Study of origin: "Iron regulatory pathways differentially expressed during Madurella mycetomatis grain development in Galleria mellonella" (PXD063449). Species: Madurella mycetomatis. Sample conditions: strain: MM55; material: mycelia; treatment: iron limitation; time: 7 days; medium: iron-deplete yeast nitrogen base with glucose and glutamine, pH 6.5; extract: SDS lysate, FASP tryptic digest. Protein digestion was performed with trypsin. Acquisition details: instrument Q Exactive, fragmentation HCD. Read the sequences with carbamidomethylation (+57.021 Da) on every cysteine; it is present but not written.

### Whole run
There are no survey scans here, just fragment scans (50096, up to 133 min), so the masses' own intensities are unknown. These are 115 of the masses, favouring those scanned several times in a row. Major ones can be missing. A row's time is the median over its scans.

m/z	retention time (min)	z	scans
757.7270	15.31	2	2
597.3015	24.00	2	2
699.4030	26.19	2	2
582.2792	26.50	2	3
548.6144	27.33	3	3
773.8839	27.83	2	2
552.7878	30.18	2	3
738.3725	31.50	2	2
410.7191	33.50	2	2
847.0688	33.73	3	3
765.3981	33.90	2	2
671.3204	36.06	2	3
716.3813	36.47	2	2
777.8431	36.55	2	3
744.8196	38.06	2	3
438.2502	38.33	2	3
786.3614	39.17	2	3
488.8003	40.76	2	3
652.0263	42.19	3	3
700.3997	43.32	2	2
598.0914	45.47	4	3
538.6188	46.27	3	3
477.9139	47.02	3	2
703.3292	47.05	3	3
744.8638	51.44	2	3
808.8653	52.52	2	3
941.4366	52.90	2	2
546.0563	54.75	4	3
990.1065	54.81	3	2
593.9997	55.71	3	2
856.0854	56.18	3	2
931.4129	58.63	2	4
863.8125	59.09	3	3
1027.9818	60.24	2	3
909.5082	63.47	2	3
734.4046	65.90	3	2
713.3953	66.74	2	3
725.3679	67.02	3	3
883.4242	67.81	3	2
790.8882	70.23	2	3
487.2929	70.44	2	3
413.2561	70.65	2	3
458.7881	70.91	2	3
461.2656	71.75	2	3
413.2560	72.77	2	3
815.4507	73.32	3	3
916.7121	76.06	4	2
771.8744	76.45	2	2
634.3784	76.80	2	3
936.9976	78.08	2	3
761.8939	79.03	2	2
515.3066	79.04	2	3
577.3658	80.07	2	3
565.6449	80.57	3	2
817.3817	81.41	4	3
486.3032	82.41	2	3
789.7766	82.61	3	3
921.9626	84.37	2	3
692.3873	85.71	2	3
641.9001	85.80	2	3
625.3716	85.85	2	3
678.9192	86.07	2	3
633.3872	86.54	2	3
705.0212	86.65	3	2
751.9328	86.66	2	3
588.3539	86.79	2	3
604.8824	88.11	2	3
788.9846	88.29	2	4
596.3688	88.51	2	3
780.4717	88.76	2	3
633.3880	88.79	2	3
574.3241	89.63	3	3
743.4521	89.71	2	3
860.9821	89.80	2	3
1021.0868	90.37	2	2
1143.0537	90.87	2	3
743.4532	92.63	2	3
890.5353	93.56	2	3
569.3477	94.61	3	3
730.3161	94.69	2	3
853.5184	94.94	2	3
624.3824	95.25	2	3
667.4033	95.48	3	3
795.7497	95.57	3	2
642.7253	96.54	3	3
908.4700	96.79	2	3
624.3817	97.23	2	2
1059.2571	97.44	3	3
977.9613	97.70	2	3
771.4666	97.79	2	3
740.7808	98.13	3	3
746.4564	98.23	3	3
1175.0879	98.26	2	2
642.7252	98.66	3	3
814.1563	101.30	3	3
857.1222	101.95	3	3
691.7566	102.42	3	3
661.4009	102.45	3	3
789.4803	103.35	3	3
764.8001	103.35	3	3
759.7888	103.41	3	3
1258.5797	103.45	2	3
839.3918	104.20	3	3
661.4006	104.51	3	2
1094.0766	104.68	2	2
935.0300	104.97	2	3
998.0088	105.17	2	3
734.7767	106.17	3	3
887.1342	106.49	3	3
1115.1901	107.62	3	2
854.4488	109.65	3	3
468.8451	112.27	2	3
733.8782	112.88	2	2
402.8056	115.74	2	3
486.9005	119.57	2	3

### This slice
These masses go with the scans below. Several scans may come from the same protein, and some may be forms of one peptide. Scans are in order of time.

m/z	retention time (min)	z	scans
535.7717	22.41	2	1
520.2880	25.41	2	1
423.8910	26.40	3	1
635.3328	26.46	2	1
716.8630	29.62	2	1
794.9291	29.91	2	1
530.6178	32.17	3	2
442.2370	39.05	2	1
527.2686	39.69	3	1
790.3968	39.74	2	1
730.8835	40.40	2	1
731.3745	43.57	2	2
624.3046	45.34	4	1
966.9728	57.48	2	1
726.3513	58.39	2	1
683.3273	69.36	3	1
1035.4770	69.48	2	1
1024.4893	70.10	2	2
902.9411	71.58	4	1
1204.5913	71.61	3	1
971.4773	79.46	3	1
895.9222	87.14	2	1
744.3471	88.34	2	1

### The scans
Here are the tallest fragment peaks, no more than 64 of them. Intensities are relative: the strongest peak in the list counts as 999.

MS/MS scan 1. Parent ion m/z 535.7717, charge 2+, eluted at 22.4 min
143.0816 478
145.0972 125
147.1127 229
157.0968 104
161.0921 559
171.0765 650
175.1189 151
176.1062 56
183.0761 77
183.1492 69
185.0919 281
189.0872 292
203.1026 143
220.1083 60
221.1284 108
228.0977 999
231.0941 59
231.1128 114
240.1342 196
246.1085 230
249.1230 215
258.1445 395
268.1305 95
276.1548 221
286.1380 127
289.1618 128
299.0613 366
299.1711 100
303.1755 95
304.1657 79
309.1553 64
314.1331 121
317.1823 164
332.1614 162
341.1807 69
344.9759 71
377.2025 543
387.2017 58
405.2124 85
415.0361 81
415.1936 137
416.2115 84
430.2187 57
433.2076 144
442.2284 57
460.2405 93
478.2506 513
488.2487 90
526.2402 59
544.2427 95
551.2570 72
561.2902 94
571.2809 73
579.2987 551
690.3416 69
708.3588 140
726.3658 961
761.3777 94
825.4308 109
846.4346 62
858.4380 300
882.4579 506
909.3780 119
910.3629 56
Marked peaks:
* 147.11 = y1
* 276.15 = y2
* 377.20 = y3
* 478.25 = y4
* 579.30 = y5
* 726.37 = y6
* 825.43 = y7
* 882.46 = y8
* 189.09 = b2
* 246.11 = b3
* 258.14 = y2-18
* 460.24 = y4-18
* 561.29 = y5-18
* 708.36 = y6-18
* 171.08 = b2-18
* 228.10 = b3-18
* 161.09 = a2
* 157.10 = int. GV
* 185.09 = int. TT-18
* 203.10 = int. TT
* 221.13 = int. FT-28
* 231.11 = int. FT-18
* 249.12 = int. FT
* 304.17 = int. GVF
* 405.21 = int. TGVF
Best hit: STGVFTTTEK (confidence 99%)

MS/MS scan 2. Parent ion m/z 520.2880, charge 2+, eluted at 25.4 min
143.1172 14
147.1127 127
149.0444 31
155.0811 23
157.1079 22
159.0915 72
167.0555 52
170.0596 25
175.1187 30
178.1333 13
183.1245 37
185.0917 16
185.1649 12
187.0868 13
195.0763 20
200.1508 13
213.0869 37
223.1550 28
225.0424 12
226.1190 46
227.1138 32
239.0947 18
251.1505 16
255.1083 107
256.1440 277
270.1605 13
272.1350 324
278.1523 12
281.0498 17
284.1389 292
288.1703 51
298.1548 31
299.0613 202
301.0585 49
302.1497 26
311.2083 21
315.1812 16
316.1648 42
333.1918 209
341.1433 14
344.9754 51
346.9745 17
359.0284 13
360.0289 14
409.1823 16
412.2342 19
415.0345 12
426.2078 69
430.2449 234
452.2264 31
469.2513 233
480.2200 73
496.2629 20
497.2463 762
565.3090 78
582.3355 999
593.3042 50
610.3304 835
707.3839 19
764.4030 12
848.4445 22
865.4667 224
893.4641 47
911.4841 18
Marked peaks:
* 147.11 = y1
* 333.19 = y2
* 430.24 = y3
* 272.14 = b2
* 426.21 = b4
* 497.25 = b5
* 610.33 = b6
* 707.38 = b7
* 893.46 = b8
* 315.18 = y2-18
* 316.16 = y2-17
* 412.23 = y3-18
* 255.11 = b2-17
* 409.18 = b4-17
* 480.22 = b5-17
* 593.30 = b6-17
* 469.25 = a5
* 582.34 = a6
* 865.47 = a8
* 155.08 = int. PG
* 185.09 = int. DP-28
* 213.09 = int. DP
* 226.12 = int. PGA
* 256.14 = int. PW-28
* 284.14 = int. PW
* 341.14 = int. DPGA
* 159.09 = imm W
Best hit: RDPGAIPWK (confidence 99%)

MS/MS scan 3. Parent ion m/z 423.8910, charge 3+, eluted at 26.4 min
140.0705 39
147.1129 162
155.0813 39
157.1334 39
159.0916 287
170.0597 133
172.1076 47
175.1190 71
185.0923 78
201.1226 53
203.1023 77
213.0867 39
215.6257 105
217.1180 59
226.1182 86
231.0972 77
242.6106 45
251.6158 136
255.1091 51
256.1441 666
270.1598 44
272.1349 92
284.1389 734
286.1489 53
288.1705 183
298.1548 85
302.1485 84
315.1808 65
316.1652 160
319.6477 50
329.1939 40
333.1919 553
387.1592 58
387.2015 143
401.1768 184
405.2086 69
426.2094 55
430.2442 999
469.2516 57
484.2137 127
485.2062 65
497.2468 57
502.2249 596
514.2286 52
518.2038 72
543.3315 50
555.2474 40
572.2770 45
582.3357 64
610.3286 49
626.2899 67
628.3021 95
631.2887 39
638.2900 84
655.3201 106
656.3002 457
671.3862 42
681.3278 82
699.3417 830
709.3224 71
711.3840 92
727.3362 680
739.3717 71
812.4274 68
Relative to scan 2, this peptide measures about 230.09 Da heavier. Shared peaks include scan 2's y1, y2 and y3. Shifted by that mass: that scan's b2 to 502.22 (b4 here), b4 to 656.30 (b6 here), b5 to 727.34 (b7 here).
Marked peaks:
* 147.11 = y1
* 333.19 = y2
* 430.24 = y3
* 215.63 = y3^2+
* 543.33 = y4
* 671.39 = y6
* 231.10 = b2
* 387.20 = b3
* 502.22 = b4
* 251.62 = b4^2+
* 656.30 = b6
* 727.34 = b7
* 315.18 = y2-18
* 316.17 = y2-17
* 213.09 = b2-18
* 484.21 = b4-18
* 242.61 = b4-18^2+
* 638.29 = b6-18
* 319.65 = b6-18^2+
* 709.32 = b7-18
* 203.10 = a2
* 628.30 = a6
* 699.34 = a7
* 155.08 = int. PG
* 226.12 = int. PGA
* 256.14 = int. PW-28
* 272.13 = int. RD
* 284.14 = int. PW
* 286.15 = int. ER
* 401.18 = int. ERD
* 426.21 = int. RDPG
* 159.09 = imm W
Best hit: TERDPGAIPWK (confidence 99%)

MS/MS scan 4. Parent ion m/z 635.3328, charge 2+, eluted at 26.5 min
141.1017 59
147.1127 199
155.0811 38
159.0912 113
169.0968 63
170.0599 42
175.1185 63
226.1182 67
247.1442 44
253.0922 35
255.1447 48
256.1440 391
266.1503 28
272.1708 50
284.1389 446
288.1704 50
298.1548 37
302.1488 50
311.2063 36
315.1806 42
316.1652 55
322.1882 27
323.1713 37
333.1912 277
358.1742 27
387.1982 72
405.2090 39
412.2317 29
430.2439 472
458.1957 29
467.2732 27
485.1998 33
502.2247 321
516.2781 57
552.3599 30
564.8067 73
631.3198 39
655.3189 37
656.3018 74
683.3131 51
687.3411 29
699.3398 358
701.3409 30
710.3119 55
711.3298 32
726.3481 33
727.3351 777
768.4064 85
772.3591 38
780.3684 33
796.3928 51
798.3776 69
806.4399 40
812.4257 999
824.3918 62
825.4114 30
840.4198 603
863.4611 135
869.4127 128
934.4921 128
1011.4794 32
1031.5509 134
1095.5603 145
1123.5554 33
The same neutral mass as scan 3, in a different charge state and at about the same time. Shared peaks include that scan's b3, b4, b6, b7, y1, y2 and y3.
Marked peaks:
* 147.11 = y1
* 333.19 = y2
* 430.24 = y3
* 387.20 = b3
* 502.22 = b4
* 656.30 = b6
* 727.34 = b7
* 840.42 = b8
* 1123.56 = b10
* 315.18 = y2-18
* 316.17 = y2-17
* 412.23 = y3-18
* 485.20 = b4-17
* 710.31 = b7-17
* 699.34 = a7
* 812.43 = a8
* 1095.56 = a10
* 226.12 = int. PGA
* 159.09 = imm W
Best hit: TERDPGAIPWK (confidence 99%)

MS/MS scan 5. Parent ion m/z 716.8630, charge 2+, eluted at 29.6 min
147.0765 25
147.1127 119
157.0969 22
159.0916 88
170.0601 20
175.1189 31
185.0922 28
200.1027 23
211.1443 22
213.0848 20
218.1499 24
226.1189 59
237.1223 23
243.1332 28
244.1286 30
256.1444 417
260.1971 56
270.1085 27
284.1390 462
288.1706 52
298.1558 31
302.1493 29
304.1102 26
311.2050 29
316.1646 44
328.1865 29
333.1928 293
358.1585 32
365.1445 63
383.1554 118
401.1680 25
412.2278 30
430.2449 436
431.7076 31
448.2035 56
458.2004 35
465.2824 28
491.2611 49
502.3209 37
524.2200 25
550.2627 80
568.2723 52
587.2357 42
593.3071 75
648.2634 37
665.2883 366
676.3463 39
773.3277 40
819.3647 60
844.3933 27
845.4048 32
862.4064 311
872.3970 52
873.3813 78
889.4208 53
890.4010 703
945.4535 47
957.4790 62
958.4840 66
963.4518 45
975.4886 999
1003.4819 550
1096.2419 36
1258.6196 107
Against scan 3, the neutral mass is about 163.06 Da heavier. Recurring here: that scan's y1, y2 and y3. Moved by the same mass: that scan's b3 to 550.26 (b4 here), b4 to 665.29 (b5 here), b6 to 819.36 (b7 here), b7 to 890.40 (b8 here).
Marked peaks:
* 147.11 = y1
* 333.19 = y2
* 430.24 = y3
* 550.26 = b4
* 665.29 = b5
* 819.36 = b7
* 890.40 = b8
* 1003.48 = b9
* 316.16 = y2-17
* 648.26 = b5-17
* 872.40 = b8-18
* 873.38 = b8-17
* 237.12 = a2
* 862.41 = a8
* 975.49 = a9
* 185.09 = int. DP-28
* 211.14 = int. IP
* 213.08 = int. DP
* 226.12 = int. PGA
* 256.14 = int. PW-28
* 270.11 = int. DPG
* 284.14 = int. PW
* 159.09 = imm W
Best hit: YTERDPGAIPWK (confidence 99%)

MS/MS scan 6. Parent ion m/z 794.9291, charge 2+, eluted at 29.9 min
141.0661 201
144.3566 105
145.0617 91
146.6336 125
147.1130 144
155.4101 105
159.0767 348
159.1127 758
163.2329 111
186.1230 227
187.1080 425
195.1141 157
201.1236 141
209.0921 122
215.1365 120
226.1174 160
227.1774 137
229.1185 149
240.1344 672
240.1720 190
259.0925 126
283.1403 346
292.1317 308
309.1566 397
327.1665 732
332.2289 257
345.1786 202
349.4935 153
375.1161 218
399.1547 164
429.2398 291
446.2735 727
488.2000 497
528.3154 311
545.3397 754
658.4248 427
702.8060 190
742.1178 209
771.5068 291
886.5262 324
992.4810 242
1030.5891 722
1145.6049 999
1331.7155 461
Marked peaks:
* 147.11 = y1
* 332.23 = y3
* 446.27 = y4
* 545.34 = y5
* 658.42 = y6
* 771.51 = y7
* 886.53 = y8
* 1030.59 = y10
* 1145.60 = y11
* 1331.72 = y13
* 159.08 = b2
* 345.18 = b4
* 429.24 = y4-17
* 528.32 = y5-17
* 141.07 = b2-18
* 240.13 = b3-18
* 327.17 = b4-18
* 145.06 = int. GS
* 159.11 = int. VS-28
* 186.12 = int. GK
* 187.11 = int. VS
* 201.12 = int. TV
* 227.18 = int. LI
* 229.12 = int. DL
* 375.12 = int. DGSD
Best hit: GTVSVDGSDLIVNGKK (confidence 99%)

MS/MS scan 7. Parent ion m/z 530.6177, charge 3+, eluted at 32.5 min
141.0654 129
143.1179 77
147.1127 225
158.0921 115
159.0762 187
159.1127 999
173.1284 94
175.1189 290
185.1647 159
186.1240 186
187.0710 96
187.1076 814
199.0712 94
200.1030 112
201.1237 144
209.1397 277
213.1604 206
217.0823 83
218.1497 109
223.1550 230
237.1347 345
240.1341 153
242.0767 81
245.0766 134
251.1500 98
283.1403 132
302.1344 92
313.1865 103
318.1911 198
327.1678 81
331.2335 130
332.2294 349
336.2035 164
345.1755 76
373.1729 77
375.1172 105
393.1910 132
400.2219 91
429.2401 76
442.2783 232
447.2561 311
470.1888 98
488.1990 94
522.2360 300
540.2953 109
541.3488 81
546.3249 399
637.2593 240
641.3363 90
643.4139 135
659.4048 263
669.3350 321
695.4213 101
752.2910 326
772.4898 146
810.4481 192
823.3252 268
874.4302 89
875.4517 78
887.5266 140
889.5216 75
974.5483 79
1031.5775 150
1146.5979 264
Compared with scan 6, the neutral mass is about 0.99 Da heavier. Recurring here: that scan's b2, b4, y1 and y3. Shifted by that mass: that scan's y4 to 447.26, y5 to 546.32, y6 to 659.40, y7 to 772.49, y8 to 887.53.
Marked peaks:
* 147.11 = y1
* 332.23 = y3
* 447.26 = y4
* 546.32 = y5
* 659.40 = y6
* 772.49 = y7
* 887.53 = y8
* 974.55 = y9
* 1031.58 = y10
* 1146.60 = y11
* 159.08 = b2
* 345.18 = b4
* 141.07 = b2-18
* 240.13 = b3-18
* 327.17 = b4-18
* 302.13 = int. SVD
* 373.17 = int. GSDL
* 375.12 = int. DGSD
* 400.22 = int. VN[Deamidated]GK
Best hit: GTVSVDGSDLIVN[Deamidated]GKK (confidence 99%)

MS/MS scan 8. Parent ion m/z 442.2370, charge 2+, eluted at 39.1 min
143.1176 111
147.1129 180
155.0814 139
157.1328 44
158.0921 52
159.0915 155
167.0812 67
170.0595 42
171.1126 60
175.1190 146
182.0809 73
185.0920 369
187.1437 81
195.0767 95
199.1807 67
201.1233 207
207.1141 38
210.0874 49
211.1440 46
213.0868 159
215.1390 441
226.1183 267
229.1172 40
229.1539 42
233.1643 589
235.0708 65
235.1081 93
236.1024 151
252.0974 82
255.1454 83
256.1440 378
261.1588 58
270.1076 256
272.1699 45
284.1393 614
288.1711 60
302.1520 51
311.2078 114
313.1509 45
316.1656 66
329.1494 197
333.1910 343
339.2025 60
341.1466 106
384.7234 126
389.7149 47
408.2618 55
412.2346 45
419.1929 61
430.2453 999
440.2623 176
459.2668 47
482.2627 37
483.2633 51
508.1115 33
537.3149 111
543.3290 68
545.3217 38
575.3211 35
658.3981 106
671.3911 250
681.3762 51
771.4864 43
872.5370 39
Against scan 2, this peptide measures about 156.10 Da lighter. Recurring here: scan 2's y1, y2 and y3. Moved by the same mass: scan 2's b4 to 270.11 (b3 here), b5 to 341.15 (b4 here).
Marked peaks:
* 147.11 = y1
* 333.19 = y2
* 430.25 = y3
* 543.33 = y4
* 272.17 = y4^2+
* 671.39 = y6
* 384.72 = y7^2+
* 213.09 = b2
* 270.11 = b3
* 341.15 = b4
* 316.17 = y2-17
* 412.23 = y3-18
* 195.08 = b2-18
* 252.10 = b3-18
* 185.09 = a2
* 313.15 = a4
* 226.12 = int. PGA
* 339.20 = int. PGAI
* 159.09 = imm W
Best hit: DPGAIPWK (confidence 99%)

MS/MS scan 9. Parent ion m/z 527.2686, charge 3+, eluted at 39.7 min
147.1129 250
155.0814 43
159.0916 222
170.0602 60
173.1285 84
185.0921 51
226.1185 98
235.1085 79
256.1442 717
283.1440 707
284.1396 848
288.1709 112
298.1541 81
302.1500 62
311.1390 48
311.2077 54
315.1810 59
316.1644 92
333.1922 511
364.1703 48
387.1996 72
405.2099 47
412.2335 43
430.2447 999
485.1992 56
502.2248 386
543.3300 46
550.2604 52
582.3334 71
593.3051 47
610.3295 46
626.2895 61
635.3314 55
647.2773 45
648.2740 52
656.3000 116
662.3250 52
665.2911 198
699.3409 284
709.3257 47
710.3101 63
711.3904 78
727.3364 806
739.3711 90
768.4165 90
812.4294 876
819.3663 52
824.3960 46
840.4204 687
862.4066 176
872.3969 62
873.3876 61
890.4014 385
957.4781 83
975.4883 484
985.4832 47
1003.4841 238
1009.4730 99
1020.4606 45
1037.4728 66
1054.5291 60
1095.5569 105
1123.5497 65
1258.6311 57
Compared with scan 5, this peptide measures about 147.07 Da heavier. Shared peaks include scan 5's y1, y2 and y3. Moved by the same mass: that scan's b8 to 1037.47 (b9 here).
Marked peaks:
* 147.11 = y1
* 333.19 = y2
* 430.24 = y3
* 543.33 = y4
* 635.33 = y11^2+
* 311.14 = b2
* 1037.47 = b9
* 315.18 = y2-18
* 316.16 = y2-17
* 412.23 = y3-18
* 283.14 = a2
* 1009.47 = a9
* 226.12 = int. PGA
* 387.20 = int. TER
* 502.22 = int. TERD
* 550.26 = int. YTER
* 159.09 = imm W
Best hit: FYTERDPGAIPWK (confidence 90%)

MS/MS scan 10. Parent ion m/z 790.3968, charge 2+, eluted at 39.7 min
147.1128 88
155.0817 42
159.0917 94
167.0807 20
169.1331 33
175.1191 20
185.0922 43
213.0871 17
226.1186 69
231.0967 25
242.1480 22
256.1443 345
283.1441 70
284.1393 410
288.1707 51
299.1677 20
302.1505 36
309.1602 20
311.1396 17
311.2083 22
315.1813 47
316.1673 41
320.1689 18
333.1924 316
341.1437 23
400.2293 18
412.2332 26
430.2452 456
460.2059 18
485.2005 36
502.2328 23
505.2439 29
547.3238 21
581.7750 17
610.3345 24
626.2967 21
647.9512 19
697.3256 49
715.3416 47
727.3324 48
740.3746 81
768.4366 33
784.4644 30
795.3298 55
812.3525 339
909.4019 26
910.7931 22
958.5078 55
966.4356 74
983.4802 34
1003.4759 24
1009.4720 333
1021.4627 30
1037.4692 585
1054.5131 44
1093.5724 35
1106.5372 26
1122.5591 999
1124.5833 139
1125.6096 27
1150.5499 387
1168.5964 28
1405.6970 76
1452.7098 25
Same neutral mass as scan 9, in a different charge state and at about the same time. Shared peaks include scan 9's b2, b9, y1, y2 and y3.
Marked peaks:
* 147.11 = y1
* 333.19 = y2
* 430.25 = y3
* 768.44 = y7
* 1168.60 = y10
* 311.14 = b2
* 697.33 = b5
* 812.35 = b6
* 909.40 = b7
* 966.44 = b8
* 1037.47 = b9
* 1150.55 = b10
* 315.18 = y2-18
* 316.17 = y2-17
* 412.23 = y3-18
* 795.33 = b6-17
* 283.14 = a2
* 1009.47 = a9
* 1122.56 = a10
* 155.08 = int. PG
* 185.09 = int. DP-28
* 213.09 = int. DP
* 226.12 = int. PGA
* 231.10 = int. TE
* 242.15 = int. GAI
* 256.14 = int. PW-28
* 284.14 = int. PW
* 341.14 = int. DPGA
* 159.09 = imm W
Best hit: FYTERDPGAIPWK (confidence 99%)

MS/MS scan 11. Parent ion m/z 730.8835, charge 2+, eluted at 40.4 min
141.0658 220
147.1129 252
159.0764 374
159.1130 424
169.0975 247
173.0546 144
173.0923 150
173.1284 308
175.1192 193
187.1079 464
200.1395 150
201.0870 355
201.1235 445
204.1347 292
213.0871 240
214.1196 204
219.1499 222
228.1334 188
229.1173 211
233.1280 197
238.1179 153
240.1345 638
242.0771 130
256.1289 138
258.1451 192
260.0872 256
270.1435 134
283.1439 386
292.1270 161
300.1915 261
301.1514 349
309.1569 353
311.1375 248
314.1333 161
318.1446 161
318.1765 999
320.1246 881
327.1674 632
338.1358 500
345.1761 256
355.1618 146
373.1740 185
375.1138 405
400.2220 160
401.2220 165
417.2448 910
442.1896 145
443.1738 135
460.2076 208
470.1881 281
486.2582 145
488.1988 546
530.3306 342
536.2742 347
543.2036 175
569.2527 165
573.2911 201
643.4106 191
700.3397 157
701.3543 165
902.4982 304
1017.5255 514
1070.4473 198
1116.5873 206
Compared with scan 6, the neutral mass is about 128.09 Da lighter. Recurring here: scan 6's b2, b4 and y1. Moved by the same mass: that scan's y3 to 204.13 (y2 here), y4 to 318.18 (y3 here), y5 to 417.24 (y4 here), y6 to 530.33 (y5 here), y7 to 643.41 (y6 here).
Marked peaks:
* 147.11 = y1
* 204.13 = y2
* 318.18 = y3
* 417.24 = y4
* 530.33 = y5
* 643.41 = y6
* 902.50 = y9
* 1017.53 = y10
* 1116.59 = y11
* 159.08 = b2
* 258.15 = b3
* 345.18 = b4
* 187.11 = y2-17
* 301.15 = y3-17
* 400.22 = y4-17
* 141.07 = b2-18
* 240.13 = b3-18
* 327.17 = b4-18
* 242.08 = int. DGS-18
* 260.09 = int. DGS
* 373.17 = int. GSDL
* 375.11 = int. DGSD
Best hit: GTVSVDGSDLIVNGK (confidence 99%)

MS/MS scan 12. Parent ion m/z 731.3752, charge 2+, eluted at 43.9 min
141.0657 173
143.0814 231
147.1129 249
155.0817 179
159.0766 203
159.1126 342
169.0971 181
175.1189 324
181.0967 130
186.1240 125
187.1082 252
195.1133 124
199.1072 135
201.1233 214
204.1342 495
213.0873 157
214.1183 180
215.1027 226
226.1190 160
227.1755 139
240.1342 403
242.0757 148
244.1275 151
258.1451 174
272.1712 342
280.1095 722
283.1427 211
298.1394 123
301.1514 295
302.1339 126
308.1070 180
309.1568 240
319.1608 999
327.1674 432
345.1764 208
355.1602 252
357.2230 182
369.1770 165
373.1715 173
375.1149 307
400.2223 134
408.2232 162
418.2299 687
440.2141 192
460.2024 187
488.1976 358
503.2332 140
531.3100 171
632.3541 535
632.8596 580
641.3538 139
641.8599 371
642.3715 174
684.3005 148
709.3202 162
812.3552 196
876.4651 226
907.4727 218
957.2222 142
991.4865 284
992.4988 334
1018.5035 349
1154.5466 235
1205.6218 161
Against scan 11, this peptide measures about 0.98 Da heavier. Shared peaks include that scan's b2, b3, b4, y1 and y2. Moved by the same mass: that scan's y3 to 319.16, y4 to 418.23, y5 to 531.31, y10 to 1018.50.
Marked peaks:
* 147.11 = y1
* 204.13 = y2
* 319.16 = y3
* 418.23 = y4
* 531.31 = y5
* 1018.50 = y10
* 159.08 = b2
* 258.15 = b3
* 345.18 = b4
* 186.12 = y2-18
* 187.11 = y2-17
* 301.15 = y3-18
* 302.13 = y3-17
* 400.22 = y4-18
* 141.07 = b2-18
* 240.13 = b3-18
* 327.17 = b4-18
* 373.17 = int. GSDL
* 375.11 = int. DGSD
Best hit: GTVSVDGSDLIVN[Deamidated]GK (confidence 98%)

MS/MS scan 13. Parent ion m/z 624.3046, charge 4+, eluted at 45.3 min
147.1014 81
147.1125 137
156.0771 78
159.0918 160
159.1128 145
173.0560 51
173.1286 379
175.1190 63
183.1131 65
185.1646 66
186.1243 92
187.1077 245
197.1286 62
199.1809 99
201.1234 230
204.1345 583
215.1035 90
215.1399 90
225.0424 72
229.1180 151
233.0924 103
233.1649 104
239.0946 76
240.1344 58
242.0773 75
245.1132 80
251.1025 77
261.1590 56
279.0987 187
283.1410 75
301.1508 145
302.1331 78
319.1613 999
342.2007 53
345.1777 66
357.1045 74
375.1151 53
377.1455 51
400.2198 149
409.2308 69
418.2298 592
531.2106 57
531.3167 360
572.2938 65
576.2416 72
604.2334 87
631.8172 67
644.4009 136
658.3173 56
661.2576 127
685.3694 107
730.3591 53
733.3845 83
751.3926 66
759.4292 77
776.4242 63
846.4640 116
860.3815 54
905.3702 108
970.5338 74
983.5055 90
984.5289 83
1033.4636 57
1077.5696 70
Relative to scan 12, the neutral mass is about 1032.45 Da heavier. Shared peaks include scan 12's y1, y2, y3, y4 and y5.
Marked peaks:
* 147.11 = y1
* 204.13 = y2
* 319.16 = y3
* 418.23 = y4
* 531.32 = y5
* 644.40 = y6
* 759.43 = y7
* 846.46 = y8
* 279.10 = b2
* 604.23 = b5
* 661.26 = b6
* 905.37 = b8
* 1033.46 = b9
* 186.12 = y2-18
* 187.11 = y2-17
* 301.15 = y3-18
* 302.13 = y3-17
* 400.22 = y4-18
* 730.36 = b14-17^2+
* 251.10 = a2
* 576.24 = a5
* 173.06 = int. DG
* 173.13 = int. TV-28
* 183.11 = int. TV-18
* 201.12 = int. TV
* 215.10 = int. VD
* 229.12 = int. DL
* 342.20 = int. DLI
* 345.18 = int. GTVS
* 375.12 = int. DGSD
Best hit: YDSTHGPFKGTVSVDGSDLIVN[Deamidated]GK (confidence 99%)

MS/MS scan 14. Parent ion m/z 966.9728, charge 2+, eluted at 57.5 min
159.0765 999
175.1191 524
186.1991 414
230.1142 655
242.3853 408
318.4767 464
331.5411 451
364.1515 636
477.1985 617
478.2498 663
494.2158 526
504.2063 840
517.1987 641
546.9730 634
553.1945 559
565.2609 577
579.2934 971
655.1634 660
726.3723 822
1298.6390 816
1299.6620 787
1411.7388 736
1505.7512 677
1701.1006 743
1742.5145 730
Compared with scan 1, this peptide measures about 862.40 Da heavier. Shared peaks include that scan's y4, y5 and y6.
Marked peaks:
* 478.25 = y4
* 579.29 = y5
* 726.37 = y6
* 1298.64 = y12
* 1411.74 = y13
* 159.08 = b2
* 230.11 = b3
* 504.21 = b5-18
* 364.15 = int. AEY
Best hit: TGAEYIVESTGVFTTTEK (confidence 90%)

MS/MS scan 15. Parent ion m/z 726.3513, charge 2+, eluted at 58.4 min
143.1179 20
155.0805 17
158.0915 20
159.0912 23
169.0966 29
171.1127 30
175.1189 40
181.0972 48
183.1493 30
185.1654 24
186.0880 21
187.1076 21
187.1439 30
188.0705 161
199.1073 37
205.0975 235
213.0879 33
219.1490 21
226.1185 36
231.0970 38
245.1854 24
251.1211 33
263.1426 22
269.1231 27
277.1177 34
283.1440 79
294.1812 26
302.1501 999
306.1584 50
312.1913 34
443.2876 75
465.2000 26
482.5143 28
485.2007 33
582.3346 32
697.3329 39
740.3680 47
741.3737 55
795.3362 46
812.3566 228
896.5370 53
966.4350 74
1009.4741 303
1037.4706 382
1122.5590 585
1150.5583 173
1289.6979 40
Relative to scan 10, the neutral mass is about 128.09 Da lighter. Shared peaks include scan 10's b5, b6, b8, b9 and b10. Moved by the same mass: that scan's y2 to 205.10 (y1 here), y3 to 302.15 (y2 here).
Marked peaks:
* 205.10 = y1
* 302.15 = y2
* 697.33 = b5
* 812.36 = b6
* 966.44 = b8
* 1037.47 = b9
* 1150.56 = b10
* 795.34 = b6-17
* 283.14 = a2
* 1009.47 = a9
* 1122.56 = a10
* 155.08 = int. PG
* 213.09 = int. DP
* 226.12 = int. PGA
* 231.10 = int. TE
* 159.09 = imm W
Best hit: FYTERDPGAIPW (confidence 99%)

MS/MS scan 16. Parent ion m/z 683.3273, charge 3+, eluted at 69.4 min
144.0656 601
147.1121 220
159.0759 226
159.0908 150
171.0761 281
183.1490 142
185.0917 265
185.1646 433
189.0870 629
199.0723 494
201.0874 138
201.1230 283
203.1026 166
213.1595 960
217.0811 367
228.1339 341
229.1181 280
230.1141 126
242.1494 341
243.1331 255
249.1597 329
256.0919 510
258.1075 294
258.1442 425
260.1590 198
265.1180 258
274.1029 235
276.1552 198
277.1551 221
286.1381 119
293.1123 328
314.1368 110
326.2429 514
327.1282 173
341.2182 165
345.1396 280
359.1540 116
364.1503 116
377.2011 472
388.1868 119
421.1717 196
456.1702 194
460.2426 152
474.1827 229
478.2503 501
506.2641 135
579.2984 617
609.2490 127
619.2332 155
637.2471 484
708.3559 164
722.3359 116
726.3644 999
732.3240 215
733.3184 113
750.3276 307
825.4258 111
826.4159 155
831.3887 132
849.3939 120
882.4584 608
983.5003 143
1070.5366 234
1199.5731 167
Compared with scan 14, this peptide measures about 115.03 Da heavier. Shared peaks include that scan's y4, y5 and y6. Moved by the same mass: scan 14's b2 to 274.10 (b3 here), b3 to 345.14 (b4 here).
Marked peaks:
* 147.11 = y1
* 276.16 = y2
* 377.20 = y3
* 478.25 = y4
* 579.30 = y5
* 726.36 = y6
* 825.43 = y7
* 882.46 = y8
* 983.50 = y9
* 1070.54 = y10
* 1199.57 = y11
* 217.08 = b2
* 274.10 = b3
* 345.14 = b4
* 474.18 = b5
* 637.25 = b6
* 750.33 = b7
* 849.39 = b8
* 258.14 = y2-18
* 460.24 = y4-18
* 708.36 = y6-18
* 199.07 = b2-18
* 256.09 = b3-18
* 327.13 = b4-18
* 456.17 = b5-18
* 619.23 = b6-18
* 732.32 = b7-18
* 831.39 = b8-18
* 189.09 = a2
* 609.25 = a6
* 722.34 = a7
* 159.08 = int. TG
* 185.09 = int. TT-18
* 185.16 = int. IV-28
* 201.09 = int. AE
* 201.12 = int. VE-28
* 203.10 = int. TT
* 213.16 = int. IV
* 229.12 = int. VE
* 230.11 = int. TGA
* 249.16 = int. YI-28
* 258.11 = int. GAE
* 265.12 = int. EY-28
* 277.16 = int. YI
* 293.11 = int. EY
* 359.15 = int. TGAE
* 364.15 = int. AEY
* 421.17 = int. GAEY
Best hit: DTGAEYIVESTGVFTTTEK (confidence 99%)

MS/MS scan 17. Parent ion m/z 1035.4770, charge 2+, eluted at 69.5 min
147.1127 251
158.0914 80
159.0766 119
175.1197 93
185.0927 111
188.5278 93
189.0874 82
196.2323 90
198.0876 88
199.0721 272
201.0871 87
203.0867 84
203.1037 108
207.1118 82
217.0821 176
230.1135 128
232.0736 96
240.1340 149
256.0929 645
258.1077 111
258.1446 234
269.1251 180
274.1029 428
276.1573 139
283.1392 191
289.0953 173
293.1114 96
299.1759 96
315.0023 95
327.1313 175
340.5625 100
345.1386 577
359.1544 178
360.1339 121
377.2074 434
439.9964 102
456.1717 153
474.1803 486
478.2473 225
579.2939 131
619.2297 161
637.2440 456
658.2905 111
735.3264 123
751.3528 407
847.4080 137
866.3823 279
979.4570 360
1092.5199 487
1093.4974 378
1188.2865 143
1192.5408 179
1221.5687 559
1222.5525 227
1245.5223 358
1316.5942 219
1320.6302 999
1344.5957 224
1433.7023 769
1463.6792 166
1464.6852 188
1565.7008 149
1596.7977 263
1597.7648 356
Relative to scan 16, this peptide measures about 21.98 Da heavier. Shared peaks include that scan's b4, b5, b6, y1, y2, y3, y4 and y5. Shifted by that mass: that scan's y11 to 1221.57.
Marked peaks:
* 147.11 = y1
* 276.16 = y2
* 377.21 = y3
* 478.25 = y4
* 579.29 = y5
* 1221.57 = y11
* 1320.63 = y12
* 1433.70 = y13
* 1596.80 = y14
* 217.08 = b2
* 274.10 = b3
* 345.14 = b4
* 474.18 = b5
* 637.24 = b6
* 1245.52 = b12
* 1344.60 = b13
* 258.14 = y2-18
* 199.07 = b2-18
* 256.09 = b3-18
* 327.13 = b4-18
* 456.17 = b5-18
* 619.23 = b6-18
* 189.09 = a2
* 1316.59 = a13
* 159.08 = int. TG
* 185.09 = int. TT-18
* 201.09 = int. AE
* 203.10 = int. TT
* 230.11 = int. TGA
* 258.11 = int. GAE
* 293.11 = int. EY
* 359.15 = int. TGAE
Best hit: DTGAEYIVESTGVFTTTEK with a sodium ion in place of a proton (+21.982 Da); the site is not settled (confidence 90%)

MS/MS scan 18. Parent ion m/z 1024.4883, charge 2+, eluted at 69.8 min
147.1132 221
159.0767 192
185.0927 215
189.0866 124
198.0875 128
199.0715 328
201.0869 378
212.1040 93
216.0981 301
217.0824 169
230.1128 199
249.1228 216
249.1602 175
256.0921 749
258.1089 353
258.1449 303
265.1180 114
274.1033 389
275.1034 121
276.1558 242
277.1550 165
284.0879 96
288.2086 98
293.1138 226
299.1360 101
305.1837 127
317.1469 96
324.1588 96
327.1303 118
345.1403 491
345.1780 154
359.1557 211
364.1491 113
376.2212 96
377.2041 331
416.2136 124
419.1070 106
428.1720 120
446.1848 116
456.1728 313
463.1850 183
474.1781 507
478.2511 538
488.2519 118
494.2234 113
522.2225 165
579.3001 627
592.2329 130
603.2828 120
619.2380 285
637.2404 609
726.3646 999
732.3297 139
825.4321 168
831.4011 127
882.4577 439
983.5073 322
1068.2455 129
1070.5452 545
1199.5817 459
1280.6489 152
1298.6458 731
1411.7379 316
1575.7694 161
The same neutral mass as scan 16, at another charge and at about the same time. Shared peaks include scan 16's y4, y5, y6, y7, y8, y9, y10 and y11.
Marked peaks:
* 147.11 = y1
* 276.16 = y2
* 377.20 = y3
* 478.25 = y4
* 579.30 = y5
* 726.36 = y6
* 825.43 = y7
* 882.46 = y8
* 983.51 = y9
* 1070.55 = y10
* 1199.58 = y11
* 1298.65 = y12
* 1411.74 = y13
* 217.08 = b2
* 274.10 = b3
* 345.14 = b4
* 474.18 = b5
* 637.24 = b6
* 258.14 = y2-18
* 1280.65 = y12-18
* 199.07 = b2-18
* 256.09 = b3-18
* 327.13 = b4-18
* 456.17 = b5-18
* 619.24 = b6-18
* 189.09 = a2
* 317.15 = a4
* 159.08 = int. TG
* 201.09 = int. AE
* 212.10 = int. TGA-18
* 230.11 = int. TGA
* 249.12 = int. FT
* 249.16 = int. YI-28
* 258.11 = int. GAE
* 265.12 = int. EY-28
* 275.10 = int. EY-18
* 277.16 = int. YI
* 293.11 = int. EY
* 345.18 = int. STGV
* 359.16 = int. TGAE
* 364.15 = int. AEY
* 376.22 = int. YIV
Best hit: DTGAEYIVESTGVFTTTEK (confidence 99%)

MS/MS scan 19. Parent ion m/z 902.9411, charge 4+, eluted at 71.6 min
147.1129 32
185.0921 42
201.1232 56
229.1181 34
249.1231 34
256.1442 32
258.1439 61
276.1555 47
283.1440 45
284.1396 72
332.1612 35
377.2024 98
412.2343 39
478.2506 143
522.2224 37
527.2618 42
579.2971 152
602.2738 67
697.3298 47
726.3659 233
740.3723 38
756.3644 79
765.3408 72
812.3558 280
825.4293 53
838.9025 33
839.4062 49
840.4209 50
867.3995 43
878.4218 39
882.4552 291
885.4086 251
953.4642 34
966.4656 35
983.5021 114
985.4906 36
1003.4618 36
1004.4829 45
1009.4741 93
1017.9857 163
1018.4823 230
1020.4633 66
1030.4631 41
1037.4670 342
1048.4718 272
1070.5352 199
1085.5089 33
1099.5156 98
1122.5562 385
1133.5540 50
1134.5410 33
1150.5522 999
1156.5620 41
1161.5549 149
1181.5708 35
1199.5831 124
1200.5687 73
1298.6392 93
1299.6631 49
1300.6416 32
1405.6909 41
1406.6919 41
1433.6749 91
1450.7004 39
Relative to scan 18, the neutral mass is about 1560.77 Da heavier. Recurring here: that scan's y5, y6, y7, y8, y9, y10, y11 and y12.
Marked peaks:
* 147.11 = y1
* 276.16 = y2
* 377.20 = y3
* 478.25 = y4
* 579.30 = y5
* 726.37 = y6
* 825.43 = y7
* 882.46 = y8
* 983.50 = y9
* 1070.54 = y10
* 1199.58 = y11
* 1298.64 = y12
* 1181.57 = y21^2+
* 697.33 = b5
* 812.36 = b6
* 1037.47 = b9
* 1150.55 = b10
* 1433.67 = b12
* 838.90 = b14^2+
* 953.46 = b17^2+
* 1017.99 = b18^2+
* 1099.52 = b19^2+
* 258.14 = y2-18
* 527.26 = y10-17^2+
* 1009.47 = b18-17^2+
* 283.14 = a2
* 1122.56 = a10
* 1405.69 = a12
* 201.12 = int. VE-28
* 229.12 = int. VE
* 249.12 = int. FT
* 256.14 = int. PW-28
* 284.14 = int. PW
* 412.23 = int. PWK
* 839.41 = b14^2+ isotope
* 1018.48 = b18^2+ isotope
* 1406.69 = a12 isotope
Best hit: FYTERDPGAIPWKDTGAEYIVESTGVFTTTEK (confidence 99%)

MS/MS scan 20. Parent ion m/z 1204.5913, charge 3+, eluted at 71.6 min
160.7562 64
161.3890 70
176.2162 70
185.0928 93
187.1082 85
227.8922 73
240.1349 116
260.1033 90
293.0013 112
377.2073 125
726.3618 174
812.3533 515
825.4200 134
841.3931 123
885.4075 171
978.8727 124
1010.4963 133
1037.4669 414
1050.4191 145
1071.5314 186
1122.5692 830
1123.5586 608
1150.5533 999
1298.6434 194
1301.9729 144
Marked peaks:
* 377.21 = y3
* 726.36 = y6
* 825.42 = y7
* 1298.64 = y12
* 812.35 = b6
* 1037.47 = b9
* 1150.55 = b10
Best hit: FYTERDPGAIPWKDTGAEYIVESTGVFTTTEK picked at isotope +3 (confidence 60%)

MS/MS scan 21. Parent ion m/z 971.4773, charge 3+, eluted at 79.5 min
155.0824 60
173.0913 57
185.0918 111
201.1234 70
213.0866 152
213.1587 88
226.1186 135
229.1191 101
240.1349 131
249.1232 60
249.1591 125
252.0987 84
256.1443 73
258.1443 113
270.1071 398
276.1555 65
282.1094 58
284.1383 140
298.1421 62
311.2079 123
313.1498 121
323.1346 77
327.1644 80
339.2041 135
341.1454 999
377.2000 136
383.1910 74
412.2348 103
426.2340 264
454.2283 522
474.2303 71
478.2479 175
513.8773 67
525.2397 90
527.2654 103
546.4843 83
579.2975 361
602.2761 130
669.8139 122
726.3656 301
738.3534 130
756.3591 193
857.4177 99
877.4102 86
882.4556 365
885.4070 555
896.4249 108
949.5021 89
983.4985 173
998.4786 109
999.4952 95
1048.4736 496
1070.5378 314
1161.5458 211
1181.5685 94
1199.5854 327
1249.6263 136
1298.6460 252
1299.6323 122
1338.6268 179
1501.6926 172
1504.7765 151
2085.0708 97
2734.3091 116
Against scan 19, this peptide measures about 696.33 Da lighter. Shared peaks include scan 19's y5, y6, y8, y9, y10, y11, y12 and y21^2+. Moved by the same mass, divided by the ion's charge: scan 19's b9 to 341.15 (b4 here), b10 to 454.23 (b5 here), b18^2+ to 669.81 (b13^2+ here).
Marked peaks:
* 276.16 = y2
* 377.20 = y3
* 478.25 = y4
* 579.30 = y5
* 726.37 = y6
* 882.46 = y8
* 983.50 = y9
* 1070.54 = y10
* 1199.59 = y11
* 1298.65 = y12
* 1181.57 = y21^2+
* 213.09 = b2
* 270.11 = b3
* 341.15 = b4
* 454.23 = b5
* 1338.63 = b13
* 669.81 = b13^2+
* 1501.69 = b14
* 857.42 = b16^2+
* 258.14 = y2-18
* 527.27 = y10-17^2+
* 252.10 = b3-18
* 323.13 = b4-18
* 185.09 = a2
* 313.15 = a4
* 426.23 = a5
* 155.08 = int. PG
* 201.12 = int. VE-28
* 213.16 = int. IV
* 226.12 = int. PGA
* 229.12 = int. VE
* 249.12 = int. FT
* 256.14 = int. PW-28
* 284.14 = int. PW
* 339.20 = int. PGAI
* 412.23 = int. PWK
Best hit: DPGAIPWKDTGAEYIVESTGVFTTTEK (confidence 99%)

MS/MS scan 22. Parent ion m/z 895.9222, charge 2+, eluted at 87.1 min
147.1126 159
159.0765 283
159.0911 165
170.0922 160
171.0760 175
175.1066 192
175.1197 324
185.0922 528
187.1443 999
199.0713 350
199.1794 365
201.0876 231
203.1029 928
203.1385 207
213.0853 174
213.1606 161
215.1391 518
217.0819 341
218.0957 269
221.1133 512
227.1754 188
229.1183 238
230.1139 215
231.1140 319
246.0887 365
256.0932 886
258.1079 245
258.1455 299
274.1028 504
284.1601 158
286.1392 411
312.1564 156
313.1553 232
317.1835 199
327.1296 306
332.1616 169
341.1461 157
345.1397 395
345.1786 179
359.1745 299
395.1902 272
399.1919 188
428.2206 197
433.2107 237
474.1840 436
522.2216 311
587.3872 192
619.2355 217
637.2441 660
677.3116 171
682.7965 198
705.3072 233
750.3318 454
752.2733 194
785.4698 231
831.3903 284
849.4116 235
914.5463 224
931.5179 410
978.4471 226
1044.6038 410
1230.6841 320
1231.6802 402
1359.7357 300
Compared with scan 16, this peptide measures about 257.13 Da lighter. Shared peaks include that scan's b2, b3, b4, b5, b6, b7 and b8. Shifted by that mass: that scan's y4 to 221.11 (y2 here).
Marked peaks:
* 221.11 = y2
* 217.08 = b2
* 274.10 = b3
* 345.14 = b4
* 474.18 = b5
* 637.24 = b6
* 750.33 = b7
* 849.41 = b8
* 978.45 = b9
* 203.10 = y2-18
* 199.07 = b2-18
* 256.09 = b3-18
* 327.13 = b4-18
* 619.24 = b6-18
* 831.39 = b8-18
* 230.11 = int. TGA
* 258.11 = int. GAE
* 258.15 = int. TGV
* 345.18 = int. STGV
Best hit: DTGAEYIVESTGVFTTT (confidence 99%)

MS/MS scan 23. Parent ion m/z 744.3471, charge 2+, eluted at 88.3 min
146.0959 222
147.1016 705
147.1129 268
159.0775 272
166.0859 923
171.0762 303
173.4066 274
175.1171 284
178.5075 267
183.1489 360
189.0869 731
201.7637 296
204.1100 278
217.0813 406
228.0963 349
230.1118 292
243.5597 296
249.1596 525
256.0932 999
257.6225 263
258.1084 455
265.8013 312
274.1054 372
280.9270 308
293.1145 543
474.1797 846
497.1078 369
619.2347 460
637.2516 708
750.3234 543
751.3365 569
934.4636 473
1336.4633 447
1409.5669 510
Relative to scan 22, this peptide measures about 303.15 Da lighter. Shared peaks include that scan's b2, b3, b5, b6 and b7.
Marked peaks:
* 166.09 = y1
* 217.08 = b2
* 274.11 = b3
* 474.18 = b5
* 637.25 = b6
* 750.32 = b7
* 256.09 = b3-18
* 619.23 = b6-18
* 189.09 = a2
* 230.11 = int. TGA
* 258.11 = int. GAE
Best hit: DTGAEYIVESTGVF (confidence 90%)

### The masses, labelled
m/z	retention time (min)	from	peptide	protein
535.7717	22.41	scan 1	STGVFTTTEK	Glyceraldehyde-3-phosphate dehydrogenase (G0Z838)
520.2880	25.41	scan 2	RDPGAIPWK	Glyceraldehyde-3-phosphate dehydrogenase (G0Z838)
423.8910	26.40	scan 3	TERDPGAIPWK	Glyceraldehyde-3-phosphate dehydrogenase (G0Z838)
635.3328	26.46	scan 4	TERDPGAIPWK	Glyceraldehyde-3-phosphate dehydrogenase (G0Z838)
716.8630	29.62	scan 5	YTERDPGAIPWK	Glyceraldehyde-3-phosphate dehydrogenase (G0Z838)
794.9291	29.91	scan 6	GTVSVDGSDLIVNGKK	Glyceraldehyde-3-phosphate dehydrogenase (G0Z838)
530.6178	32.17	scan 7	GTVSVDGSDLIVN[Deamidated]GKK	Glyceraldehyde-3-phosphate dehydrogenase (G0Z838)
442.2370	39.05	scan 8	DPGAIPWK	Glyceraldehyde-3-phosphate dehydrogenase (G0Z838)
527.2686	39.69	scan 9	FYTERDPGAIPWK	Glyceraldehyde-3-phosphate dehydrogenase (G0Z838)
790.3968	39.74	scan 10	FYTERDPGAIPWK	Glyceraldehyde-3-phosphate dehydrogenase (G0Z838)
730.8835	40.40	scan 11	GTVSVDGSDLIVNGK	Glyceraldehyde-3-phosphate dehydrogenase (G0Z838)
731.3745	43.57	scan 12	GTVSVDGSDLIVN[Deamidated]GK	Glyceraldehyde-3-phosphate dehydrogenase (G0Z838)
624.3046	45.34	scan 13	YDSTHGPFKGTVSVDGSDLIVN[Deamidated]GK	Glyceraldehyde-3-phosphate dehydrogenase (G0Z838)
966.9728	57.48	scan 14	TGAEYIVESTGVFTTTEK	Glyceraldehyde-3-phosphate dehydrogenase (G0Z838)
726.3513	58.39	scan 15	FYTERDPGAIPW	Glyceraldehyde-3-phosphate dehydrogenase (G0Z838)
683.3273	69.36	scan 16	DTGAEYIVESTGVFTTTEK	Glyceraldehyde-3-phosphate dehydrogenase (G0Z838)
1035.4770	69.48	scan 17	DTGAEYIVESTGVFTTTEK with a sodium ion in place of a proton (+21.982 Da) (unlocalised)	Glyceraldehyde-3-phosphate dehydrogenase (G0Z838)
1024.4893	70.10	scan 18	DTGAEYIVESTGVFTTTEK	Glyceraldehyde-3-phosphate dehydrogenase (G0Z838)
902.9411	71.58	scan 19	FYTERDPGAIPWKDTGAEYIVESTGVFTTTEK	Glyceraldehyde-3-phosphate dehydrogenase (G0Z838)
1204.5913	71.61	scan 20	FYTERDPGAIPWKDTGAEYIVESTGVFTTTEK picked at isotope +3 (uncertain)	Glyceraldehyde-3-phosphate dehydrogenase (G0Z838), if the peptide is right
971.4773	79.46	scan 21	DPGAIPWKDTGAEYIVESTGVFTTTEK	Glyceraldehyde-3-phosphate dehydrogenase (G0Z838)
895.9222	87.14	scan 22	DTGAEYIVESTGVFTTT	Glyceraldehyde-3-phosphate dehydrogenase (G0Z838)
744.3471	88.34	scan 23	DTGAEYIVESTGVF	Glyceraldehyde-3-phosphate dehydrogenase (G0Z838)

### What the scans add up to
- Scans 1, 2, 3, 4, 5, 6, 7, 8, 9, 10, 11, 12, 13, 14, 15, 16, 17, 18, 19, 21, 22 and 23: 16 peptides of Glyceraldehyde-3-phosphate dehydrogenase (MMYC01_202119, G0Z838). These scans cover residues 48-72 and 75-106 of its 337 residues. Scan 20 may belong here too.